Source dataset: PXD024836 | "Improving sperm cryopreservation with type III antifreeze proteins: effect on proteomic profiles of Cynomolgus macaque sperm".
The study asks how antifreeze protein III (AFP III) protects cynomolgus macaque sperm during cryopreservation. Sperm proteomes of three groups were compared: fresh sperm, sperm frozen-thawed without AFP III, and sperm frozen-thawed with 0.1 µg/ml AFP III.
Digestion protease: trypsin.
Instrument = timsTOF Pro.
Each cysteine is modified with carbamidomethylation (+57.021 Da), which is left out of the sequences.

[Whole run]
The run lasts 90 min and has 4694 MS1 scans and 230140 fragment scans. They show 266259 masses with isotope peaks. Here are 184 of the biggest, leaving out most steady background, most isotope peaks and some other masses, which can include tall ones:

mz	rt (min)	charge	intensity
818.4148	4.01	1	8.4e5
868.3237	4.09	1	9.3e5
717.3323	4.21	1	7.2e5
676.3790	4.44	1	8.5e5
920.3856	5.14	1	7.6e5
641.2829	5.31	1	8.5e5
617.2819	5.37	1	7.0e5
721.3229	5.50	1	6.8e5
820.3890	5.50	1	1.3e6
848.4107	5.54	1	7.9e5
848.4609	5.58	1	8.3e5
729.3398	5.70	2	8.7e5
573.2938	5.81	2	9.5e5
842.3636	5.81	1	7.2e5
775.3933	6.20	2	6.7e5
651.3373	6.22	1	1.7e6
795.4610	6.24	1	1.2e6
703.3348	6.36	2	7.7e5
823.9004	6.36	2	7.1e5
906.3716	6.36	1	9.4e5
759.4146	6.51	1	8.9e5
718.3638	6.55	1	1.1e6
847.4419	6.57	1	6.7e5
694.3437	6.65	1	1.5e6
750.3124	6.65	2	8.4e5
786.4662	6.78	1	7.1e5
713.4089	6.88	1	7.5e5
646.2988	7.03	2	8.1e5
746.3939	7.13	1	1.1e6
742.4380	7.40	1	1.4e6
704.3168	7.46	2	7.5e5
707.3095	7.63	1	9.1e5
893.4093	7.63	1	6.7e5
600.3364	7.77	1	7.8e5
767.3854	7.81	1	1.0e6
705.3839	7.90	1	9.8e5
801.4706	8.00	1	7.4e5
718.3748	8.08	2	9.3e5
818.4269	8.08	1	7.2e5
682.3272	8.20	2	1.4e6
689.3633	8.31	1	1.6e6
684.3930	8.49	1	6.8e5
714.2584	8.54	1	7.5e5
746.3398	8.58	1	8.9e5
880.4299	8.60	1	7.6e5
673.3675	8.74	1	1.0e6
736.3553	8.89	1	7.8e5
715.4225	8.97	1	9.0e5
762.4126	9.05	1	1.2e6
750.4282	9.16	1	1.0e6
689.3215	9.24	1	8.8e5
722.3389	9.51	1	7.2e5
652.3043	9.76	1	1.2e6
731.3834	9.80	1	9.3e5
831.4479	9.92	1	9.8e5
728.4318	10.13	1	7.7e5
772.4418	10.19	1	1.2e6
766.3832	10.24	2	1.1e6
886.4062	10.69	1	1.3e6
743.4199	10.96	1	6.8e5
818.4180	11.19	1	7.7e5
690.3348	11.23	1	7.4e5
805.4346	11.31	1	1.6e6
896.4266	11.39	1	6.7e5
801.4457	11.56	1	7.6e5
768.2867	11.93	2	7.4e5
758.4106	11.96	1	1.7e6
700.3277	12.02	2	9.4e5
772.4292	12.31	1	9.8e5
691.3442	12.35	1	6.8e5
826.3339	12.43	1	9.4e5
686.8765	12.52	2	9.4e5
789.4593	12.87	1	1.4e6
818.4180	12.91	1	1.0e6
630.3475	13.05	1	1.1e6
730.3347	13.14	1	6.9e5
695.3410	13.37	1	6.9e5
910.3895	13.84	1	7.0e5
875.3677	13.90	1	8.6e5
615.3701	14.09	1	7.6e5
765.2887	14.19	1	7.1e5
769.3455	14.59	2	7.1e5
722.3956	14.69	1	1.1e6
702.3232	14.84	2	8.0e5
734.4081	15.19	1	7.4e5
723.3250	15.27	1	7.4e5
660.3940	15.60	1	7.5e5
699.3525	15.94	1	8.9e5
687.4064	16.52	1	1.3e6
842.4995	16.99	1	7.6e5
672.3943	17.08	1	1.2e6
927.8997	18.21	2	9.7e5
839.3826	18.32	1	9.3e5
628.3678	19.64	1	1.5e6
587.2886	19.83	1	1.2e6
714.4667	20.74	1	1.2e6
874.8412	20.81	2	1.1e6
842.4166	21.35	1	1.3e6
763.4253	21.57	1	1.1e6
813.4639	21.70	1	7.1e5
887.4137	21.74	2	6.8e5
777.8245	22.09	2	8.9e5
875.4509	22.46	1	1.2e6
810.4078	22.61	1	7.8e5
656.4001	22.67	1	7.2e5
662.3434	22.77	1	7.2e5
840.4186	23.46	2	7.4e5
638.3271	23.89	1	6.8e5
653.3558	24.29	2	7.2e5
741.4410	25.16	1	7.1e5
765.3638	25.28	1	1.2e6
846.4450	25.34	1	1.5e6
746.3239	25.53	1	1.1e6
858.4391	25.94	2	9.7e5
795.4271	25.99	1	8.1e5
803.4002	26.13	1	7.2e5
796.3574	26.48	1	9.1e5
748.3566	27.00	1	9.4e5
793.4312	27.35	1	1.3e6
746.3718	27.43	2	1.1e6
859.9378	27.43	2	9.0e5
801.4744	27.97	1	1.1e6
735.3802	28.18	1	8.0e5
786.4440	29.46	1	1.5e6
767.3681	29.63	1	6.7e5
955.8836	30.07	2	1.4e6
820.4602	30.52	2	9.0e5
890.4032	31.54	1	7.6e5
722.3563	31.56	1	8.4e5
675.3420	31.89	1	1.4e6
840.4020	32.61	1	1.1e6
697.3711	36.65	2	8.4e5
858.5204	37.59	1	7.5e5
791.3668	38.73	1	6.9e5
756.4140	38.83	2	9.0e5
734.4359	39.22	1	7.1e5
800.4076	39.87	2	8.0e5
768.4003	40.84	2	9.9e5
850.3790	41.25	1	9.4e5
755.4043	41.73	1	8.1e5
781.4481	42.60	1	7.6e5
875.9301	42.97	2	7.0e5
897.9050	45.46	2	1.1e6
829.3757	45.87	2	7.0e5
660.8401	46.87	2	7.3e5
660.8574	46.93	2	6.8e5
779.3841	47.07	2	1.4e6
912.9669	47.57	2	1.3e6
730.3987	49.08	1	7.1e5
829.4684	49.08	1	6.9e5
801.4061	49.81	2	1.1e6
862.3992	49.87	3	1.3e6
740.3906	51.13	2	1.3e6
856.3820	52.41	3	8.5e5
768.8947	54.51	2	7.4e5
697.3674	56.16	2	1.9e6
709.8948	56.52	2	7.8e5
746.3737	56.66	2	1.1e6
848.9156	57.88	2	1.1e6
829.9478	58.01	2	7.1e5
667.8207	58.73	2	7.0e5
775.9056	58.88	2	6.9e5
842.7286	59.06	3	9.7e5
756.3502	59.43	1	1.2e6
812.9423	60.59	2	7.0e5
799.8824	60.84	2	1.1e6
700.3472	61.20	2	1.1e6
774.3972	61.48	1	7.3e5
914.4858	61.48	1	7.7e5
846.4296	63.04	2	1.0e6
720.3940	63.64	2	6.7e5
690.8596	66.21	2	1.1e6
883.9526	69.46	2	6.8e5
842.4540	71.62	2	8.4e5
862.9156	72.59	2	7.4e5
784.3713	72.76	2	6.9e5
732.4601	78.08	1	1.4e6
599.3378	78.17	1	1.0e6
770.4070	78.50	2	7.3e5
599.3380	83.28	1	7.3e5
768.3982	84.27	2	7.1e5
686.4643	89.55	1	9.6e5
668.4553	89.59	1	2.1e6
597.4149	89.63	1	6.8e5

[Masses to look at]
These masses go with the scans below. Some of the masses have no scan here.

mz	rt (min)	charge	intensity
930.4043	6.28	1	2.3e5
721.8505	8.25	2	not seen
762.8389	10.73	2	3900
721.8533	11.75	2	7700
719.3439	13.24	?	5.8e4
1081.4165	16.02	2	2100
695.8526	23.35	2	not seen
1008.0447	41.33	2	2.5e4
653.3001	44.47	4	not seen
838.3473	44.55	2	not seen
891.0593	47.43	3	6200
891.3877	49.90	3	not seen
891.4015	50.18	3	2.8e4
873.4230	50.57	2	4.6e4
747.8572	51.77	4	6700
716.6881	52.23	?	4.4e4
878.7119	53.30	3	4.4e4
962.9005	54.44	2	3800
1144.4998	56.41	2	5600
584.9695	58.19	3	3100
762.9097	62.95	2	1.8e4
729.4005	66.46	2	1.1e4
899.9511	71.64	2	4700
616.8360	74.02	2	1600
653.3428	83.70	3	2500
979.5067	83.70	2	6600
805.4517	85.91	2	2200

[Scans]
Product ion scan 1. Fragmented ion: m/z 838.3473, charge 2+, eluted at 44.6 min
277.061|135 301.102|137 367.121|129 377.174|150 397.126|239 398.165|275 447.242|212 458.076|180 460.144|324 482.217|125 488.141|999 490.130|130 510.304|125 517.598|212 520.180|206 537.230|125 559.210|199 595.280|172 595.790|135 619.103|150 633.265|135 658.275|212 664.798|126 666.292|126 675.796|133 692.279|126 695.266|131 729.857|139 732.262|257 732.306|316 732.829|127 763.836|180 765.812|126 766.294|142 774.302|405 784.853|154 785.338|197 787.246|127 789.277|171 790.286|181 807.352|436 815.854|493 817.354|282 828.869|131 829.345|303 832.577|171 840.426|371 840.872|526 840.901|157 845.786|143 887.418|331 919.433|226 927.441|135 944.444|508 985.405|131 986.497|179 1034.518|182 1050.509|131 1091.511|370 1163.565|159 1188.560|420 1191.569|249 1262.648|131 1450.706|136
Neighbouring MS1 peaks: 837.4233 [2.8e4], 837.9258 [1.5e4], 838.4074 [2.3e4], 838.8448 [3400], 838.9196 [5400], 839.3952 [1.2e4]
Fragment matches: y7 = 887.418; y8 +G = 944.444; y9 +F = 1091.511; y10 +P = 1188.560; y12^2+ +DC = 732.306; b4 = 488.141; b6 +PF = 732.262; b7 +G = 789.277; b9 +PV = 985.405; y11-NH3^2+ = 666.292; a4 = 460.144; prec-H2O^2+ = 829.345; internal DCPF = 520.180
Top hit: PDDCPFGPVEDYHK
Reliability: 0.99
Also possible: none

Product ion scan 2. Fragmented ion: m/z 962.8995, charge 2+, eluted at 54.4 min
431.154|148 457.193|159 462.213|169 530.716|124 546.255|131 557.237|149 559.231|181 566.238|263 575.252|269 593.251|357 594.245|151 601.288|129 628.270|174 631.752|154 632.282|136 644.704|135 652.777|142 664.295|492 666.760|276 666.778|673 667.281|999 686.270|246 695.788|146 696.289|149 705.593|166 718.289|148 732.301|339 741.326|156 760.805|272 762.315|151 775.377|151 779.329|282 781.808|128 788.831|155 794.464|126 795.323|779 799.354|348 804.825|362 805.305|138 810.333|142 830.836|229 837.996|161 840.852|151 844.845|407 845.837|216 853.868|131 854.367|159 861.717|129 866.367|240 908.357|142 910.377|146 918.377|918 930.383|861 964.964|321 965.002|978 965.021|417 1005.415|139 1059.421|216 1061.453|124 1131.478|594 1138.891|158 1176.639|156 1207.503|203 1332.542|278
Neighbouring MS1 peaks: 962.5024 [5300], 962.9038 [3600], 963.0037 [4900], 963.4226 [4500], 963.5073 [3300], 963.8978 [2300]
Fragment matches: y5 = 462.213; y6 +M = 593.251; y7 +A = 664.295; y8 +M = 795.323; y9 +A = 866.367; b7 = 686.270; b8 +L = 799.354; b9 +M = 930.383; b10 +E = 1059.421; b13 +AMA = 1332.542; b13^2+ = 666.778; b14^2+ +M = 732.301; b15^2+ +G = 760.805; b17^2+ +SV = 853.868; b18^2+ +E = 918.377; y6-H2O = 575.252; b17-H2O^2+ = 844.845; b13^2+ iso1 = 667.281; b17^2+ iso1 = 854.367
Top hit: ASSHSTDLMEAMAMGSVEA
Reliability: 0.99
Also possible: none

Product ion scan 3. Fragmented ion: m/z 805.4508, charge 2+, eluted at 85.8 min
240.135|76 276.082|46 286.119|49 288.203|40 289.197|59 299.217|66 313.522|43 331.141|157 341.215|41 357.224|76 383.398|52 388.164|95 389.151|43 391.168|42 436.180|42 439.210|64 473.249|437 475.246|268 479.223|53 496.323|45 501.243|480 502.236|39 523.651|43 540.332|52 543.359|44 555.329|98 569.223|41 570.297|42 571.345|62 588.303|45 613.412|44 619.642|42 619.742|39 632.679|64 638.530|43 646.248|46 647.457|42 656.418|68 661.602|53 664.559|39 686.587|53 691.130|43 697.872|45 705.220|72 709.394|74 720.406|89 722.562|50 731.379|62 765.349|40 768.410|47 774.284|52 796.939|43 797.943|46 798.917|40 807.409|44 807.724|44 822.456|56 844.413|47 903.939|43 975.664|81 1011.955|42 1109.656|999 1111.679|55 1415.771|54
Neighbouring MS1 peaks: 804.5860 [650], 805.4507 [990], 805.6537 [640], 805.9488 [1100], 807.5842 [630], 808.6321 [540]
Fragment matches: y2 +LR = 288.203; y5 +AAL = 543.359; y10 = 1109.656; y10^2+ = 555.329; y13^2+ +CGI = 720.406; b3 +GLC = 331.141; b4 +G = 388.164; b5 +I = 501.243; a5 = 473.249; prec-NH3^2+ = 796.939; internal NLI = 341.215
Top hit: GLCGIPENLIAALLR
Reliability: 0.50
Also possible: none

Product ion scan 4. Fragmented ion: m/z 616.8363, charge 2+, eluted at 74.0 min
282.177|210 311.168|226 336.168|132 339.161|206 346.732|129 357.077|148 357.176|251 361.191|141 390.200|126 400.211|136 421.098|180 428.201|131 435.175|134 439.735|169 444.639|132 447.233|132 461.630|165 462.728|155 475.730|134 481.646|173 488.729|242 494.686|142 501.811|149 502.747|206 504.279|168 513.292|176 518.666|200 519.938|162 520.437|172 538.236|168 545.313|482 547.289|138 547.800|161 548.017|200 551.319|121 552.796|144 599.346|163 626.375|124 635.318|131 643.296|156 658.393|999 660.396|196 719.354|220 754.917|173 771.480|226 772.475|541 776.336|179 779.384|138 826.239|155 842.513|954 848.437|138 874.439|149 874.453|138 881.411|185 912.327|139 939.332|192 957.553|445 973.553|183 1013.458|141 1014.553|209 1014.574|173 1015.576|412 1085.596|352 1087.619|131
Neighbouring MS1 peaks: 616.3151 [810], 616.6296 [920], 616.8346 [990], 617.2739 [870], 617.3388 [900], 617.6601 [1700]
Fragment matches: y2 +WR = 361.191; y4 +AL = 545.313; y5 +L = 658.393; y6 +L = 771.480; y7 +A = 842.513; y8 +D = 957.553; y9 +G = 1014.574; y10 +A = 1085.596
Top hit: FAGDALLALWR
Reliability: 0.99
Also possible: none

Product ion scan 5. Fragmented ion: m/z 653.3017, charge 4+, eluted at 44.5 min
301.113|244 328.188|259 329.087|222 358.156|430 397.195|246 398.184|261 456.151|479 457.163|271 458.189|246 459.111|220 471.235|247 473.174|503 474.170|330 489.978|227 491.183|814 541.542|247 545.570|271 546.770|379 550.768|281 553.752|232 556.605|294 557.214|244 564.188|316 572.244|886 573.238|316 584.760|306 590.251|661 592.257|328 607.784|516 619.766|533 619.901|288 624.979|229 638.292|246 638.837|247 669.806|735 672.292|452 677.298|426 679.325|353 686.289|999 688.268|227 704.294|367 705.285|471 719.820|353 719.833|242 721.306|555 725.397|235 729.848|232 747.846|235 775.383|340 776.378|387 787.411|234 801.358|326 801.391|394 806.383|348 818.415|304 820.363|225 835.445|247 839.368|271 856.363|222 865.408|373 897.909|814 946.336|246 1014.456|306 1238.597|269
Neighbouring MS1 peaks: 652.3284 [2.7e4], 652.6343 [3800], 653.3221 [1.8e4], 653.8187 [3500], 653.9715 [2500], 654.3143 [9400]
Fragment matches: y10^2+ = 619.766; y13^2+ +LVV = 775.383; b4 = 491.183; b5 +V = 590.251; b6 +N = 704.294; b4-H2O = 473.174; b5-H2O = 572.244; b5-NH3 = 573.238; b6-H2O = 686.289; internal LED = 358.156; internal LEDL = 471.235
Top hit: QCTTVNLEDLVVAHHEM(ox)GHIQY
Reliability: 0.60
Also possible: none

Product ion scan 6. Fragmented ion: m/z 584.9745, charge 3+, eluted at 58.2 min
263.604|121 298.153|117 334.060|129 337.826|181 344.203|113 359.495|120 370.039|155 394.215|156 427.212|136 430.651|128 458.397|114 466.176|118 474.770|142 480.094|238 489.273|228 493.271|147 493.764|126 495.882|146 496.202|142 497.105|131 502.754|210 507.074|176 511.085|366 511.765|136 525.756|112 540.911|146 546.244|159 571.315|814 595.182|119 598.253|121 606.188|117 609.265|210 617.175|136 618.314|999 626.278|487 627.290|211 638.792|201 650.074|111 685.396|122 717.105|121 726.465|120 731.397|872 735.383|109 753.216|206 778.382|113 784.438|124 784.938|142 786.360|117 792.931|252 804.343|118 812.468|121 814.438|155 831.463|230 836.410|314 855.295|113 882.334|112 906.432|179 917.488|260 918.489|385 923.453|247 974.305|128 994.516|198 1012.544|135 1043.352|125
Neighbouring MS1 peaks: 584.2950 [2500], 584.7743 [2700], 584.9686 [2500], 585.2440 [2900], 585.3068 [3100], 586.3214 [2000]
Fragment matches: y4 = 489.273; y5 +E = 618.314; y6 +L = 731.397; y8 +SV = 917.488; b5 = 626.278; b7 +PL = 836.410; b8 +S = 923.453; b9^2+ +V = 511.765; y7-H2O = 812.468; b5-NH3 = 609.265; b8-NH3 = 906.432; b9-H2O^2+ = 502.754
Top hit: QRPEDPLSVLESLNR
Reliability: 0.90
Also possible: none

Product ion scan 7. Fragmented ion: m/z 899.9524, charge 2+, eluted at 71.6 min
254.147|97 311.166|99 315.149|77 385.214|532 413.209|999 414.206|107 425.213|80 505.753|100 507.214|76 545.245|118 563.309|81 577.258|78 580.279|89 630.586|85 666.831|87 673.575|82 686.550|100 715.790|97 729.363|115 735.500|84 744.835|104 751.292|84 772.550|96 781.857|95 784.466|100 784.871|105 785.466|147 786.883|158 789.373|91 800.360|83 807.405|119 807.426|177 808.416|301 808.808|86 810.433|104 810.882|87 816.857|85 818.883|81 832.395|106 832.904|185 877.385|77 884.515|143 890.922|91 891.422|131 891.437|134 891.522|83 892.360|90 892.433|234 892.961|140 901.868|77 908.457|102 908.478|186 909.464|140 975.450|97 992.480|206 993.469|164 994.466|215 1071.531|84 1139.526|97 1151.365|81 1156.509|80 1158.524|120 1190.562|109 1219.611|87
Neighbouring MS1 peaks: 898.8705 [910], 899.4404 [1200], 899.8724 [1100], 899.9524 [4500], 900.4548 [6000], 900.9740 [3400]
Fragment matches: y8 = 807.426; y9 +T = 908.478; y10 +Y = 1071.531; b6 = 413.209; b10 = 891.437; b11 +T = 992.480; b13 +PT = 1190.562; internal GVP = 254.147; internal PTGYGT = 577.258; internal PAFYT = 580.279
Top hit: AGGAGVPAFYTPTGYGTLV
Reliability: 0.85
Also possible: none

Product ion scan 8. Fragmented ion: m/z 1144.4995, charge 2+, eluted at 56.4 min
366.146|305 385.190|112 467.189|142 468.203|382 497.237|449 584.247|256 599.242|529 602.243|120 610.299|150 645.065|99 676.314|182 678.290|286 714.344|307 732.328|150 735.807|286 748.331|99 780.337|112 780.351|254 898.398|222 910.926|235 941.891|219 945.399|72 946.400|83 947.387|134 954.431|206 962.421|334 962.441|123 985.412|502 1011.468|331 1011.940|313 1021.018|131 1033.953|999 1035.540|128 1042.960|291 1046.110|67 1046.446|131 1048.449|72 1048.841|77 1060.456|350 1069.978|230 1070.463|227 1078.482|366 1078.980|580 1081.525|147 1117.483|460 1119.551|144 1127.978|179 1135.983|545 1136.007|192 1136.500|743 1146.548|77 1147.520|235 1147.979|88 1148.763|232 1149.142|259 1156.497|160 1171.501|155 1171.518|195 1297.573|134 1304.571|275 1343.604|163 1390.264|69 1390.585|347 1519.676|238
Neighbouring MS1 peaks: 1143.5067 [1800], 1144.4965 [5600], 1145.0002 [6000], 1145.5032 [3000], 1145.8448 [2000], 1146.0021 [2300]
Fragment matches: y4 = 468.203; y5 +M = 599.242; y8 +EGI = 898.398; y9 +S = 985.412; y11 +SV = 1171.518; y13 +TA = 1343.604; b8 = 945.399; b9 +T = 1046.446; b10 +A = 1117.483; b14 = 1519.676; b17^2+ +GIM = 910.926; b19^2+ +TY = 1042.960; b20^2+ +A = 1078.482; b7-H2O = 780.337; b19-H2O^2+ = 1033.953; b20-NH3^2+ = 1069.978; prec-NH3^2+ = 1136.007; internal MTYA = 467.189; b8 iso1 = 946.400; b20^2+ iso1 = 1078.980
Top hit: GQERPDDFTASVSEGIMTYAN
Reliability: 0.99
Also possible: none

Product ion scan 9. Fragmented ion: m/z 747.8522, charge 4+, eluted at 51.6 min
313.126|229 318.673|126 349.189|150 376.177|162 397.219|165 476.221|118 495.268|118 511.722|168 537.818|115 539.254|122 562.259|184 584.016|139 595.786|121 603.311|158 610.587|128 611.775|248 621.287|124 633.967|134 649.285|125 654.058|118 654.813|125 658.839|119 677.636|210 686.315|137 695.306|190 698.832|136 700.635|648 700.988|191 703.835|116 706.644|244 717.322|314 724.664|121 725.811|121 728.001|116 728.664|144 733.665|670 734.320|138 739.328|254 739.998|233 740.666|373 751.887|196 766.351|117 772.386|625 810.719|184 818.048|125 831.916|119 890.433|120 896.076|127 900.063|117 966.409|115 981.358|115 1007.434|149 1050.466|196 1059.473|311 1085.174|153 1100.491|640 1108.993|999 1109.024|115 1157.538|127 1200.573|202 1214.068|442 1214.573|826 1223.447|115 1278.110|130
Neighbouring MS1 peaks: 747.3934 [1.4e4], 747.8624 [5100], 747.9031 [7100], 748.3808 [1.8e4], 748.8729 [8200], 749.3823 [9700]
Fragment matches: y4 = 376.177; y5 +W = 562.259; y7 +PL = 772.386; b11^2+ = 611.775; b19^3+ = 677.636; b20^2+ +S = 1059.473; b20^3+ = 706.644; b21^2+ +V = 1109.024; b22^2+ +P = 1157.538; b23^2+ +L = 1214.068; y12-NH3 = 1200.573; b20-H2O^2+ = 1050.466; internal PLW = 397.219; b23^2+ iso1 = 1214.573
Top hit: LGVHSTSCHGWIIGEHGDSSVPLWSGVN
Reliability: 0.90
Also possible: none

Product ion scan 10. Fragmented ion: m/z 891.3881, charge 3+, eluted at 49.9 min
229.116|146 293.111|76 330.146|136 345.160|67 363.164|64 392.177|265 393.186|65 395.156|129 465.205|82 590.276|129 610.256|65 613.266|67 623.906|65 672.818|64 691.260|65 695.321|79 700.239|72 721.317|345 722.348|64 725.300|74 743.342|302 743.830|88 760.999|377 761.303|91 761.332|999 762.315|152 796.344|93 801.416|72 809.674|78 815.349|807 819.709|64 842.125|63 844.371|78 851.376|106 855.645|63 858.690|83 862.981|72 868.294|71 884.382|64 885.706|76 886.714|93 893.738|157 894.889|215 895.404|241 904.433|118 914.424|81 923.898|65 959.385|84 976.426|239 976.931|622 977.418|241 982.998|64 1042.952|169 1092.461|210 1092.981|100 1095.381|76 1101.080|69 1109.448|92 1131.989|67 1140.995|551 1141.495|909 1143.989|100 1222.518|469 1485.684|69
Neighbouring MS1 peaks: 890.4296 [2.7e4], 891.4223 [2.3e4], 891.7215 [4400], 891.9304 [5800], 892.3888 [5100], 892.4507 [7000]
Fragment matches: y12 = 1485.684; y12^2+ = 743.342; y14^2+ +TD = 851.376; y15^2+ +S = 894.889; y16^2+ +Y = 976.426; y18^2+ +TM = 1092.461; y19^2+ +P = 1140.995; y19^3+ = 760.999; y20^2+ +Y = 1222.518; y20^3+ = 815.349; b2 +VE = 229.116; b3 +Y = 392.177; b5 +PT = 590.276; b6 +M = 721.317; b7 +Y = 884.382; y19-H2O^2+ = 1131.989; prec-NH3^3+ = 885.706; internal PTM = 330.146; y19^3+ iso1 = 761.332; y19^2+ iso1 = 1141.495
Top hit: VEYPTMYSTDPEN(deam)GHLFNCIQR
Reliability: 0.75
Also possible: VEYPTMYSTDPENGHLFN(deam)CIQR - 0.05
These differ only in where the modification sits.

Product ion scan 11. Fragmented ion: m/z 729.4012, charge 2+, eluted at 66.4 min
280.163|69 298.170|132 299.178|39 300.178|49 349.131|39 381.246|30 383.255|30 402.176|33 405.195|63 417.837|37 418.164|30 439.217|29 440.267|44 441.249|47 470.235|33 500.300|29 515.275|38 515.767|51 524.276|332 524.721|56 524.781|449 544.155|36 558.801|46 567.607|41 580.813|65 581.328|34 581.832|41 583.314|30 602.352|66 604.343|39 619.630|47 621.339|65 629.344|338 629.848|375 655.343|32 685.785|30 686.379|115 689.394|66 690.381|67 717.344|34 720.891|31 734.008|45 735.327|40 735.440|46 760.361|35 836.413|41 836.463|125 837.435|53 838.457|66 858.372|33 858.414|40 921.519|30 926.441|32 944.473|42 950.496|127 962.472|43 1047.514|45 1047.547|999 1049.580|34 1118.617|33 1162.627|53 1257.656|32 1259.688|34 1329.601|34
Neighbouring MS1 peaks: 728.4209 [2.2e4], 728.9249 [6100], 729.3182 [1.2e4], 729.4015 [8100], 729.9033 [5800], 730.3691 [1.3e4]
Fragment matches: y5 = 602.352; y8 +NFS = 950.496; y9 +P = 1047.547; y9^2+ = 524.276; y10^2+ +L = 580.813; y11^2+ +P = 629.344; b3 +SLP = 298.170; y9-H2O^2+ = 515.275; y9-NH3^2+ = 515.767; b3-H2O = 280.163; b6-H2O = 604.343; prec-NH3^2+ = 720.891; y11^2+ iso1 = 629.848
Top hit: SLPLPNFSSLNLR
Reliability: 0.99
Also possible: none

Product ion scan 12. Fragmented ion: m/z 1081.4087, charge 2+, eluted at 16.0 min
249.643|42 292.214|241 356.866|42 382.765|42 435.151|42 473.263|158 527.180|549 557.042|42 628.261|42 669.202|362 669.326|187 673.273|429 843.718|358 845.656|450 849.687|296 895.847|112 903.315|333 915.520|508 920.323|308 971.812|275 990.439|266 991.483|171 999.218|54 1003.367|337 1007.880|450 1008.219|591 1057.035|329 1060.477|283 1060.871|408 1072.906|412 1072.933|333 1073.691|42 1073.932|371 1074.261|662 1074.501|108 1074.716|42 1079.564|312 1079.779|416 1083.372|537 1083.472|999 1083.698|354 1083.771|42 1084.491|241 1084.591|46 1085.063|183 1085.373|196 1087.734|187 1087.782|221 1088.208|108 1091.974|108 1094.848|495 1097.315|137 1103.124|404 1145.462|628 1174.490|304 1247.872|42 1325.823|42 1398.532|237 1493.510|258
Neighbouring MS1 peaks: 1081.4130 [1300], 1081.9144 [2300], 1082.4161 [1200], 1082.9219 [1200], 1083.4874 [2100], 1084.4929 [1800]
Fragment matches: y5 = 669.326; y9 = 1145.462; y14^2+ = 895.847; y16^2+ +HS = 1007.880; b5 = 673.273; b7 +CS = 920.323; b12 = 1493.510; prec-NH3^2+ = 1072.906
Top hit: FHSDWCSPSNCDEIHDR
Reliability: 0.90
Also possible: none

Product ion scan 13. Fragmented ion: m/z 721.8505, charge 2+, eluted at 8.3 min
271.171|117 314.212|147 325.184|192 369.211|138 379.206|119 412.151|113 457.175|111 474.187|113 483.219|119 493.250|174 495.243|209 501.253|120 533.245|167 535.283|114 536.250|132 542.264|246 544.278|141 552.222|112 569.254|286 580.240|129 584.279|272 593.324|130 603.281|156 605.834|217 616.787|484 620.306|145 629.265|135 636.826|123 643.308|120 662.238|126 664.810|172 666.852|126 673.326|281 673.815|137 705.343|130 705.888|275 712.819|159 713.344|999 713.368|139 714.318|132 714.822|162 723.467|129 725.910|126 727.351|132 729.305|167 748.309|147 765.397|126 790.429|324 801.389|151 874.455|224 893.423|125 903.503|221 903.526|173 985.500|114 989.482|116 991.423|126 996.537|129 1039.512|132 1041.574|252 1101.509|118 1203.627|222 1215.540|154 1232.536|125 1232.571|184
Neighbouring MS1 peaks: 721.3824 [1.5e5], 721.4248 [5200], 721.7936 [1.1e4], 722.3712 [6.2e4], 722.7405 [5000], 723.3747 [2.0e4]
Fragment matches: y4 = 533.245; y7 +VNK = 874.455; y8 +D = 989.482; y8^2+ = 495.243; y10 +NE = 1232.571; y10^2+ = 616.787; y11^2+ +L = 673.326; b3 +PLN = 325.184; b5 +ED = 569.254; b10^2+ = 584.279; y9-NH3 = 1101.509; y10-NH3 = 1215.540; y11-NH3^2+ = 664.810; b5-NH3 = 552.222; b8-NH3 = 893.423; prec-NH3^2+ = 713.344
Top hit: PLNEDVNKQEEK
Reliability: 0.99
Also possible: none

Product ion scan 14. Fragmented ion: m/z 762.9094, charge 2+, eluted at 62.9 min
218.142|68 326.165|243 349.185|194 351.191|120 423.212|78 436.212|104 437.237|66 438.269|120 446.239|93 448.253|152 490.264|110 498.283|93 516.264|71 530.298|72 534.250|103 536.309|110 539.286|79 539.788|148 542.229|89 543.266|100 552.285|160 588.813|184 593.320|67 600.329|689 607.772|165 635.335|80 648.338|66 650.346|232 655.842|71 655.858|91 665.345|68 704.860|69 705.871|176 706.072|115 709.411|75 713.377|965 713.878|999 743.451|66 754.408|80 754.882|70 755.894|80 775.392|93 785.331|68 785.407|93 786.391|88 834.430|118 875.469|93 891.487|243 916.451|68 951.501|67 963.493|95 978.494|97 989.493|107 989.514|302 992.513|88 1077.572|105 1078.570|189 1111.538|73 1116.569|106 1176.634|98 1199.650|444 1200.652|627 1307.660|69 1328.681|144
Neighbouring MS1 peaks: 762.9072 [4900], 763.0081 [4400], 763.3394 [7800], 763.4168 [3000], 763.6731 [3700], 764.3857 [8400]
Fragment matches: y3 +MAK = 349.185; y4 +V = 448.253; y7 +LQW = 875.469; y8 +N = 989.514; y10 +PI = 1199.650; y10^2+ = 600.329; y11 +E = 1328.681; y12^2+ +P = 713.377; b3 +VPE = 326.165; b4 +P = 423.212; b5 +I = 536.309; b6 +N = 650.346; b8 +LQ = 891.487; b9 +W = 1077.572; b10 +V = 1176.634; b11 +M = 1307.660; y11-H2O^2+ = 655.858; y12-NH3^2+ = 704.860; prec-NH3^2+ = 754.408; internal PEPI = 437.237; internal PINL = 438.269; y12^2+ iso1 = 713.878; y10 iso1 = 1200.652
Top hit: VPEPINLQWVMAK
Reliability: 0.99
Also possible: none

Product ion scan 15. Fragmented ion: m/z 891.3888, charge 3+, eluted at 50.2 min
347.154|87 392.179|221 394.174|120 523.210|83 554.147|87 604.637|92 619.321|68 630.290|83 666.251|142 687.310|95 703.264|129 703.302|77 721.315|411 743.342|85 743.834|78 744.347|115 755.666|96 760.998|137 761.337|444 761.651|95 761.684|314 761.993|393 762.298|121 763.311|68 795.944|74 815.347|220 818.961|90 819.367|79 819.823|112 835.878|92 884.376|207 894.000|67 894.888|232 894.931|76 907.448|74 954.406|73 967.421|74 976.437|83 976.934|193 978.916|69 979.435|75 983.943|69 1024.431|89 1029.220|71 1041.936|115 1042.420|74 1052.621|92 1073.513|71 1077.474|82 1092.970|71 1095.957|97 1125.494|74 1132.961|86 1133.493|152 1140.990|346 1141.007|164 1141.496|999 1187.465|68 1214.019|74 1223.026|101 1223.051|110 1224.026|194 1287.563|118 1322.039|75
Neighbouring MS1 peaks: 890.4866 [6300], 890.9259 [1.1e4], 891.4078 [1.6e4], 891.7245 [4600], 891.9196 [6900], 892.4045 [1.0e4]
Fragment matches: y10^2+ = 630.290; y12^2+ +PE = 743.342; y15^2+ +STD = 894.888; y16^2+ +Y = 976.437; y17^2+ +M = 1041.936; y19^2+ +PT = 1141.007; y19^3+ = 760.998; y20^3+ +Y = 815.347; b3 +VEY = 392.179; b6 +PTM = 721.315; b7 +Y = 884.376; b10 +STD = 1187.465; y16-H2O^2+ = 967.421; y20-NH3^2+ = 1214.019; b6-H2O = 703.302; y16^2+ iso1 = 976.934
Top hit: VEYPTMYSTDPEN(deam)GHLFNCIQR
Reliability: 0.65
Also possible: VEYPTMYSTDPENGHLFN(deam)CIQR - 0.10
These differ only in where the modification sits.

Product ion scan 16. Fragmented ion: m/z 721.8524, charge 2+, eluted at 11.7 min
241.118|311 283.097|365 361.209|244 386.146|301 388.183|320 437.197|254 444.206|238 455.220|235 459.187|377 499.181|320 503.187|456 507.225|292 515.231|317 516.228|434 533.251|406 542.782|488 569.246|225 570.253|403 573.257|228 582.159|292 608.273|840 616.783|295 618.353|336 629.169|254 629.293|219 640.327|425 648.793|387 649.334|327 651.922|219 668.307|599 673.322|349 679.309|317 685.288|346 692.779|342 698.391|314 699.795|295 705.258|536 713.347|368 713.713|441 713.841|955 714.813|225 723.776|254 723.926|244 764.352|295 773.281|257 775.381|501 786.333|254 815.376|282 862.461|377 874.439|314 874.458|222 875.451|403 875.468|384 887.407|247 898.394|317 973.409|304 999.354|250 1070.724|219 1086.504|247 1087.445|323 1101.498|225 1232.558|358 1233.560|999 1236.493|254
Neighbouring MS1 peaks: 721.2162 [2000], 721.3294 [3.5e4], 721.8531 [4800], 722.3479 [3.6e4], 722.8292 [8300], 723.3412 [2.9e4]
The same precursor as scan 13, but 3 min later. Shared peaks include scan 13's b5, y4, y7, y10, y10^2+ and y11^2+.
Fragment matches: y4 = 533.251; y6 +NK = 775.381; y7 +V = 874.458; y10 +NED = 1232.558; y10^2+ = 616.783; y11^2+ +L = 673.322; b5 = 569.246; b6 +V = 668.307; b11^2+ = 648.793; y4-H2O = 515.231; y4-NH3 = 516.228; y9-NH3 = 1101.498; y10-NH3^2+ = 608.273; b4-NH3 = 437.197; b7-H2O = 764.352; prec-NH3^2+ = 713.347
Top hit: PLNEDVNKQEEK
Reliability: 0.80
Also possible: none

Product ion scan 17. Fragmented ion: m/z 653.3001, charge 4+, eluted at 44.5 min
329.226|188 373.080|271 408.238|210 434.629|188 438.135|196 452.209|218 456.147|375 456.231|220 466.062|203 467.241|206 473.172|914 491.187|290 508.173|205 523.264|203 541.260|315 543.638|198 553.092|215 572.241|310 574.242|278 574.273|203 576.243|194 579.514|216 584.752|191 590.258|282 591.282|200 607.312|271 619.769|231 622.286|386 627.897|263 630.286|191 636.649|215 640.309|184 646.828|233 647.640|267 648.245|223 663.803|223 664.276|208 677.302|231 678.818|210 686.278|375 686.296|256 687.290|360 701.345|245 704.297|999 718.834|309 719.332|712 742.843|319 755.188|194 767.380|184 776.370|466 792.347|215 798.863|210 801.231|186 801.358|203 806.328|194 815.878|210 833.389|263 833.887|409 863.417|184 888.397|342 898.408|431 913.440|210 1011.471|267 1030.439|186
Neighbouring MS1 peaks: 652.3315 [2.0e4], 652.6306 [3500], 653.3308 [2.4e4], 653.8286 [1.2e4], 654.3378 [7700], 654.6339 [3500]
Fragment matches: y8 = 1030.439; y10^2+ +AH = 619.769; y12^2+ +VV = 718.834; b4 = 491.187; b5 +V = 590.258; b6 +N = 704.297; y15-H2O^2+ = 888.397; b4-H2O = 473.172; b5-H2O = 572.241; b6-H2O = 686.296
Top hit: QCTTVNLEDLVVAHHEM(ox)GHIQY
Reliability: 0.65
Also possible: none

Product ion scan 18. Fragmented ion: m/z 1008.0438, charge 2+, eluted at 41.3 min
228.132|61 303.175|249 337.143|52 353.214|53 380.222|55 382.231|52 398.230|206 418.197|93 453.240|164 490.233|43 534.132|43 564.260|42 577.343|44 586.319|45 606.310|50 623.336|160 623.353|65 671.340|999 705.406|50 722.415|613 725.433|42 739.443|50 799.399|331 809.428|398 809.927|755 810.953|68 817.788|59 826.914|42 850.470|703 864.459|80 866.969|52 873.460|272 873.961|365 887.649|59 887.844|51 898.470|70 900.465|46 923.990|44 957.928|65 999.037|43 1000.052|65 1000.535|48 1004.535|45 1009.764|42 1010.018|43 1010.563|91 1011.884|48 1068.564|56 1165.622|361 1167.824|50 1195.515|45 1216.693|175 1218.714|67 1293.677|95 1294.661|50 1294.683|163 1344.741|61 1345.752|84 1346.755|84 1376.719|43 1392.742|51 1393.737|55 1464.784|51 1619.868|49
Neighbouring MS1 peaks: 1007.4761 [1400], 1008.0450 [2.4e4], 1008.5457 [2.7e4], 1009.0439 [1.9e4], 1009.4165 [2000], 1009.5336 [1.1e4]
Fragment matches: y2 +QR = 303.175; y3 +D = 418.197; y6 +PGV = 671.340; y7 +Q = 799.399; y8 +V = 898.470; y10 +GL = 1068.564; y11 +P = 1165.622; y12 +Q = 1293.677; y13 +V = 1392.742; y16^2+ +PGA = 809.428; y17^2+ +Q = 873.460; b4 = 398.230; b7 +PGA = 623.353; b8 +V = 722.415; b9 +Q = 850.470; b11 +PG = 1004.535; b13 +LV = 1216.693; b14 +Q = 1344.741; y17-H2O^2+ = 864.459; b4-H2O = 380.222; b7-NH3 = 606.310; prec-H2O^2+ = 999.037; internal VQ = 228.132; internal PGAVQ = 453.240; y16^2+ iso1 = 809.927; y17^2+ iso1 = 873.961; b14 iso1 = 1345.752; b14 iso2 = 1346.755; y13 iso1 = 1393.737
Top hit: GLVQPGAVQPGLVQPGVDQR
Reliability: 0.99
Also possible: none

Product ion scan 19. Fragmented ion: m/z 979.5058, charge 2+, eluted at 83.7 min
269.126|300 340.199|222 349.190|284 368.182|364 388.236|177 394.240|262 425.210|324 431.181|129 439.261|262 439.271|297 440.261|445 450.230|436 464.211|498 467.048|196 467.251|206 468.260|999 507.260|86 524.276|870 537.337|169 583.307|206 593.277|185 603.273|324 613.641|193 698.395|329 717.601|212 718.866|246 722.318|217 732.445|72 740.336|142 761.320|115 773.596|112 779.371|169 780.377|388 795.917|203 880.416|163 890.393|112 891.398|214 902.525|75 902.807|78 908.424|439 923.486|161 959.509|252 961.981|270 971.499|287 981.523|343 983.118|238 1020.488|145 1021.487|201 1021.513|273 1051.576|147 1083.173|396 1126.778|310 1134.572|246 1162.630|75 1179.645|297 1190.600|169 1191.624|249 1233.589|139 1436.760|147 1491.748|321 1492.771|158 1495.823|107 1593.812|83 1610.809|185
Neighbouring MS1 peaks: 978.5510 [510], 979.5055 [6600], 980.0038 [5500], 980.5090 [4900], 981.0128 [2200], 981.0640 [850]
Fragment matches: y3 +AMK = 349.190; y4 +D = 464.211; y7 +PFA = 779.371; y11 = 1190.600; y14 +GPF = 1491.748; y15^2+ +V = 795.917; b3 +GPN = 269.126; b4 +V = 368.182; b5 +V = 467.251; b6 +G = 524.276; b11 = 1051.576; b12 +Q = 1179.645; y8-NH3 = 890.393; b5-NH3 = 450.230; b6-NH3 = 507.260; b12-NH3 = 1162.630; a5 = 439.261
Top hit: GPNVVGPFGLLQPFADAMK
Reliability: 0.99
Also possible: none

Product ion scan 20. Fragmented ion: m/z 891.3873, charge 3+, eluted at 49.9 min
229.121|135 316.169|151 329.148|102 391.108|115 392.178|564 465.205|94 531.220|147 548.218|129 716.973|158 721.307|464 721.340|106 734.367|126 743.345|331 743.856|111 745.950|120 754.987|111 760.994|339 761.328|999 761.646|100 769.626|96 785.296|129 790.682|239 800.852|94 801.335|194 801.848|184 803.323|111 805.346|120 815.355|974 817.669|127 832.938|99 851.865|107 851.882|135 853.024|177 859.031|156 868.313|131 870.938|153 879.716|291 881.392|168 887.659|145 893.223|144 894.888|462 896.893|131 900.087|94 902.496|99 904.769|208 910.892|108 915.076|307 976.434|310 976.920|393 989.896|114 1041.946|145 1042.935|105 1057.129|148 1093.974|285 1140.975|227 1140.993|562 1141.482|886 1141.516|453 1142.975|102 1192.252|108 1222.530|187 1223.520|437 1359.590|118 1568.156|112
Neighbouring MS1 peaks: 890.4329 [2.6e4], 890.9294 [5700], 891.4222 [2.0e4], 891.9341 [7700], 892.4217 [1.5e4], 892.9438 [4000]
Fragment matches: y12^2+ = 743.345; y13^2+ +D = 800.852; y15^2+ +ST = 894.888; y16^2+ +Y = 976.434; y17^2+ +M = 1041.946; y19^2+ +PT = 1140.993; y19^3+ = 760.994; y20^2+ +Y = 1222.530; y20^3+ = 815.355; b2 +VE = 229.121; b3 +Y = 392.178; b6 +PTM = 721.307
Top hit: VEYPTMYSTDPEN(deam)GHLFNCIQR
Reliability: 0.75
Also possible: VEYPTMYSTDPENGHLFN(deam)CIQR - 0.05
These differ only in where the modification sits.

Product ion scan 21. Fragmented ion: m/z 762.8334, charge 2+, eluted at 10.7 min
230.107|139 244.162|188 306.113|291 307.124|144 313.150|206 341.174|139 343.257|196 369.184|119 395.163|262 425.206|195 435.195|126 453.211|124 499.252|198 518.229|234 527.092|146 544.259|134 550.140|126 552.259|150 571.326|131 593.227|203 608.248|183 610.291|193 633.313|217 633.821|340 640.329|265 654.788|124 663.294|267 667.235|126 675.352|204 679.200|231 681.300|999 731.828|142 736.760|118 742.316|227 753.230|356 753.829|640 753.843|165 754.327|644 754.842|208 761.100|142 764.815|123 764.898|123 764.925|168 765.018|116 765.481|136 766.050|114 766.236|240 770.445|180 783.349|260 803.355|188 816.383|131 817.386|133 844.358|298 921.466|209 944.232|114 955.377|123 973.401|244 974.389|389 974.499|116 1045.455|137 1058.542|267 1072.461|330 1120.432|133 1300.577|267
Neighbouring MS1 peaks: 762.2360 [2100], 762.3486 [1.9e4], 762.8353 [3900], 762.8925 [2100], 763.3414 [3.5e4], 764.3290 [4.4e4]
Fragment matches: y2 +PK = 244.162; y4 +CN = 518.229; y5 +Y = 681.300; y6 +Y = 844.358; y7 +E = 973.401; y8 +V = 1072.461; y10 +EV = 1300.577; b4 = 453.211; y3-NH3 = 341.174; y7-H2O = 955.377; b4-H2O = 435.195; b6-H2O = 663.294; prec-H2O^2+ = 753.843; prec-NH3^2+ = 754.327
Top hit: HSEVVEYYCNPK
Reliability: 0.99
Also possible: none

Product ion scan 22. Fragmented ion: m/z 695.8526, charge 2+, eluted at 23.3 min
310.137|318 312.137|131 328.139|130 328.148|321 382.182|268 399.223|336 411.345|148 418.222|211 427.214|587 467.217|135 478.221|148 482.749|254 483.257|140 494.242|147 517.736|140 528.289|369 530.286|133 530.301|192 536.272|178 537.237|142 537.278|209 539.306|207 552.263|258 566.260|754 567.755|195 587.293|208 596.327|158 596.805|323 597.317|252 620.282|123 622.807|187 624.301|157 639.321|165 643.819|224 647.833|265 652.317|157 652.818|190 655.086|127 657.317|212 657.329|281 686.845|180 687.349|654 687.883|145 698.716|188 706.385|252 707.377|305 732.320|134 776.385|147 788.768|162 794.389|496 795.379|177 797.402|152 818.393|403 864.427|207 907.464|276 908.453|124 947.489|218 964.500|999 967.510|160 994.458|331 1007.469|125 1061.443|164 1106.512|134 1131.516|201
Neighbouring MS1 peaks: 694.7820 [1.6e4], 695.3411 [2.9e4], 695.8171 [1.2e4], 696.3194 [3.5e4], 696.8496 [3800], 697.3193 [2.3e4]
Fragment matches: y4 = 528.289; y5 +E = 657.329; y6 +H = 794.389; y7 +L = 907.464; y8 +G = 964.500; y8^2+ = 482.749; y10^2+ +EV = 596.805; b3 +PTE = 328.148; b4 +V = 427.214; b6 +GL = 597.317; b9 +HEM = 994.458; b10 +H = 1131.516; b10^2+ = 566.260; b11^2+ +I = 622.807; y5-H2O = 639.321; y6-H2O = 776.385; b3-H2O = 310.137; prec-H2O^2+ = 686.845; prec-NH3^2+ = 687.349
Top hit: PTEVGLHEMHIK
Reliability: 0.99
Also possible: none

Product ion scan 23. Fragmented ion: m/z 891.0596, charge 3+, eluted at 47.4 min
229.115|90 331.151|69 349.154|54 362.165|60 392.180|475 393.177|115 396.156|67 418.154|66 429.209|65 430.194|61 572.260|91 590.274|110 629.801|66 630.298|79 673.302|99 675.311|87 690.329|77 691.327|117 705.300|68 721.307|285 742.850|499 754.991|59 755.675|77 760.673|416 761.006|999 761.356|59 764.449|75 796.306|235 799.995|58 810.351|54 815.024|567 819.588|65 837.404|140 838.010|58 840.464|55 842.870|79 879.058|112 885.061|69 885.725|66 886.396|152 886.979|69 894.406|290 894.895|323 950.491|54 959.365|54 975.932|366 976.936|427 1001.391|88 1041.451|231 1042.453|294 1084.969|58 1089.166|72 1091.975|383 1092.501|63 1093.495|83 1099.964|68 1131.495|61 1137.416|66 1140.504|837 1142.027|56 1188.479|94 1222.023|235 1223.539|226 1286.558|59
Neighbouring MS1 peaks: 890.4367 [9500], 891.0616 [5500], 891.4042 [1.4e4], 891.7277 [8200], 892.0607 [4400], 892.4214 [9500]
Fragment matches: y5 = 690.329; y6 +F = 837.404; y7 +L = 950.491; y10^2+ +NGH = 629.801; y12^2+ +PE = 742.850; y15^2+ +STD = 894.406; y16^2+ +Y = 975.932; y17^2+ +M = 1041.451; y18^2+ +T = 1091.975; y19^2+ +P = 1140.504; y19^3+ = 760.673; y20^2+ +Y = 1222.023; y20^3+ = 815.024; y21^2+ +E = 1286.558; b2 +VE = 229.115; b3 +Y = 392.180; b5 +PT = 590.274; b6 +M = 721.307; y5-NH3 = 673.302; y19-H2O^2+ = 1131.495; b5-H2O = 572.260; prec-H2O^3+ = 885.061; internal YPT = 362.165; internal TMY = 396.156; y10^2+ iso1 = 630.298; y19^3+ iso1 = 761.006
Top hit: VEYPTMYSTDPENGHLFNCIQR
Reliability: 0.99
Also possible: none

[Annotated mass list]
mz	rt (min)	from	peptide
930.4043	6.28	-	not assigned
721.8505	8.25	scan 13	PLNEDVNKQEEK
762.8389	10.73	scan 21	HSEVVEYYCNPK
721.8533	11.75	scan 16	PLNEDVNKQEEK (uncertain)
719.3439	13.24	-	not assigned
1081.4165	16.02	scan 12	FHSDWCSPSNCDEIHDR
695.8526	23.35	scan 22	PTEVGLHEMHIK
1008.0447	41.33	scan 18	GLVQPGAVQPGLVQPGVDQR
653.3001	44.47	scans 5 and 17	QCTTVNLEDLVVAHHEM(ox)GHIQY (uncertain)
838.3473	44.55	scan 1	PDDCPFGPVEDYHK
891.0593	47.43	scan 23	VEYPTMYSTDPENGHLFNCIQR
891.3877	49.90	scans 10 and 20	VEYPTMYSTDPEN(deam)GHLFNCIQR (site uncertain)
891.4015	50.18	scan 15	VEYPTMYSTDPEN(deam)GHLFNCIQR (uncertain)
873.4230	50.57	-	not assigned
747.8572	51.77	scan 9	LGVHSTSCHGWIIGEHGDSSVPLWSGVN
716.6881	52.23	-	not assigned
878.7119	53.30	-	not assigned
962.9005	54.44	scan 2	ASSHSTDLMEAMAMGSVEA
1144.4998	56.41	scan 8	GQERPDDFTASVSEGIMTYAN
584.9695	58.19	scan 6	QRPEDPLSVLESLNR
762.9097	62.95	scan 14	VPEPINLQWVMAK
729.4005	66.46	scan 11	SLPLPNFSSLNLR
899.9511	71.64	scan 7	AGGAGVPAFYTPTGYGTLV
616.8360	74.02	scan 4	FAGDALLALWR
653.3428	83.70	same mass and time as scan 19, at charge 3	GPNVVGPFGLLQPFADAMK
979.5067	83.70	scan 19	GPNVVGPFGLLQPFADAMK
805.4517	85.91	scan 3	GLCGIPENLIAALLR (uncertain)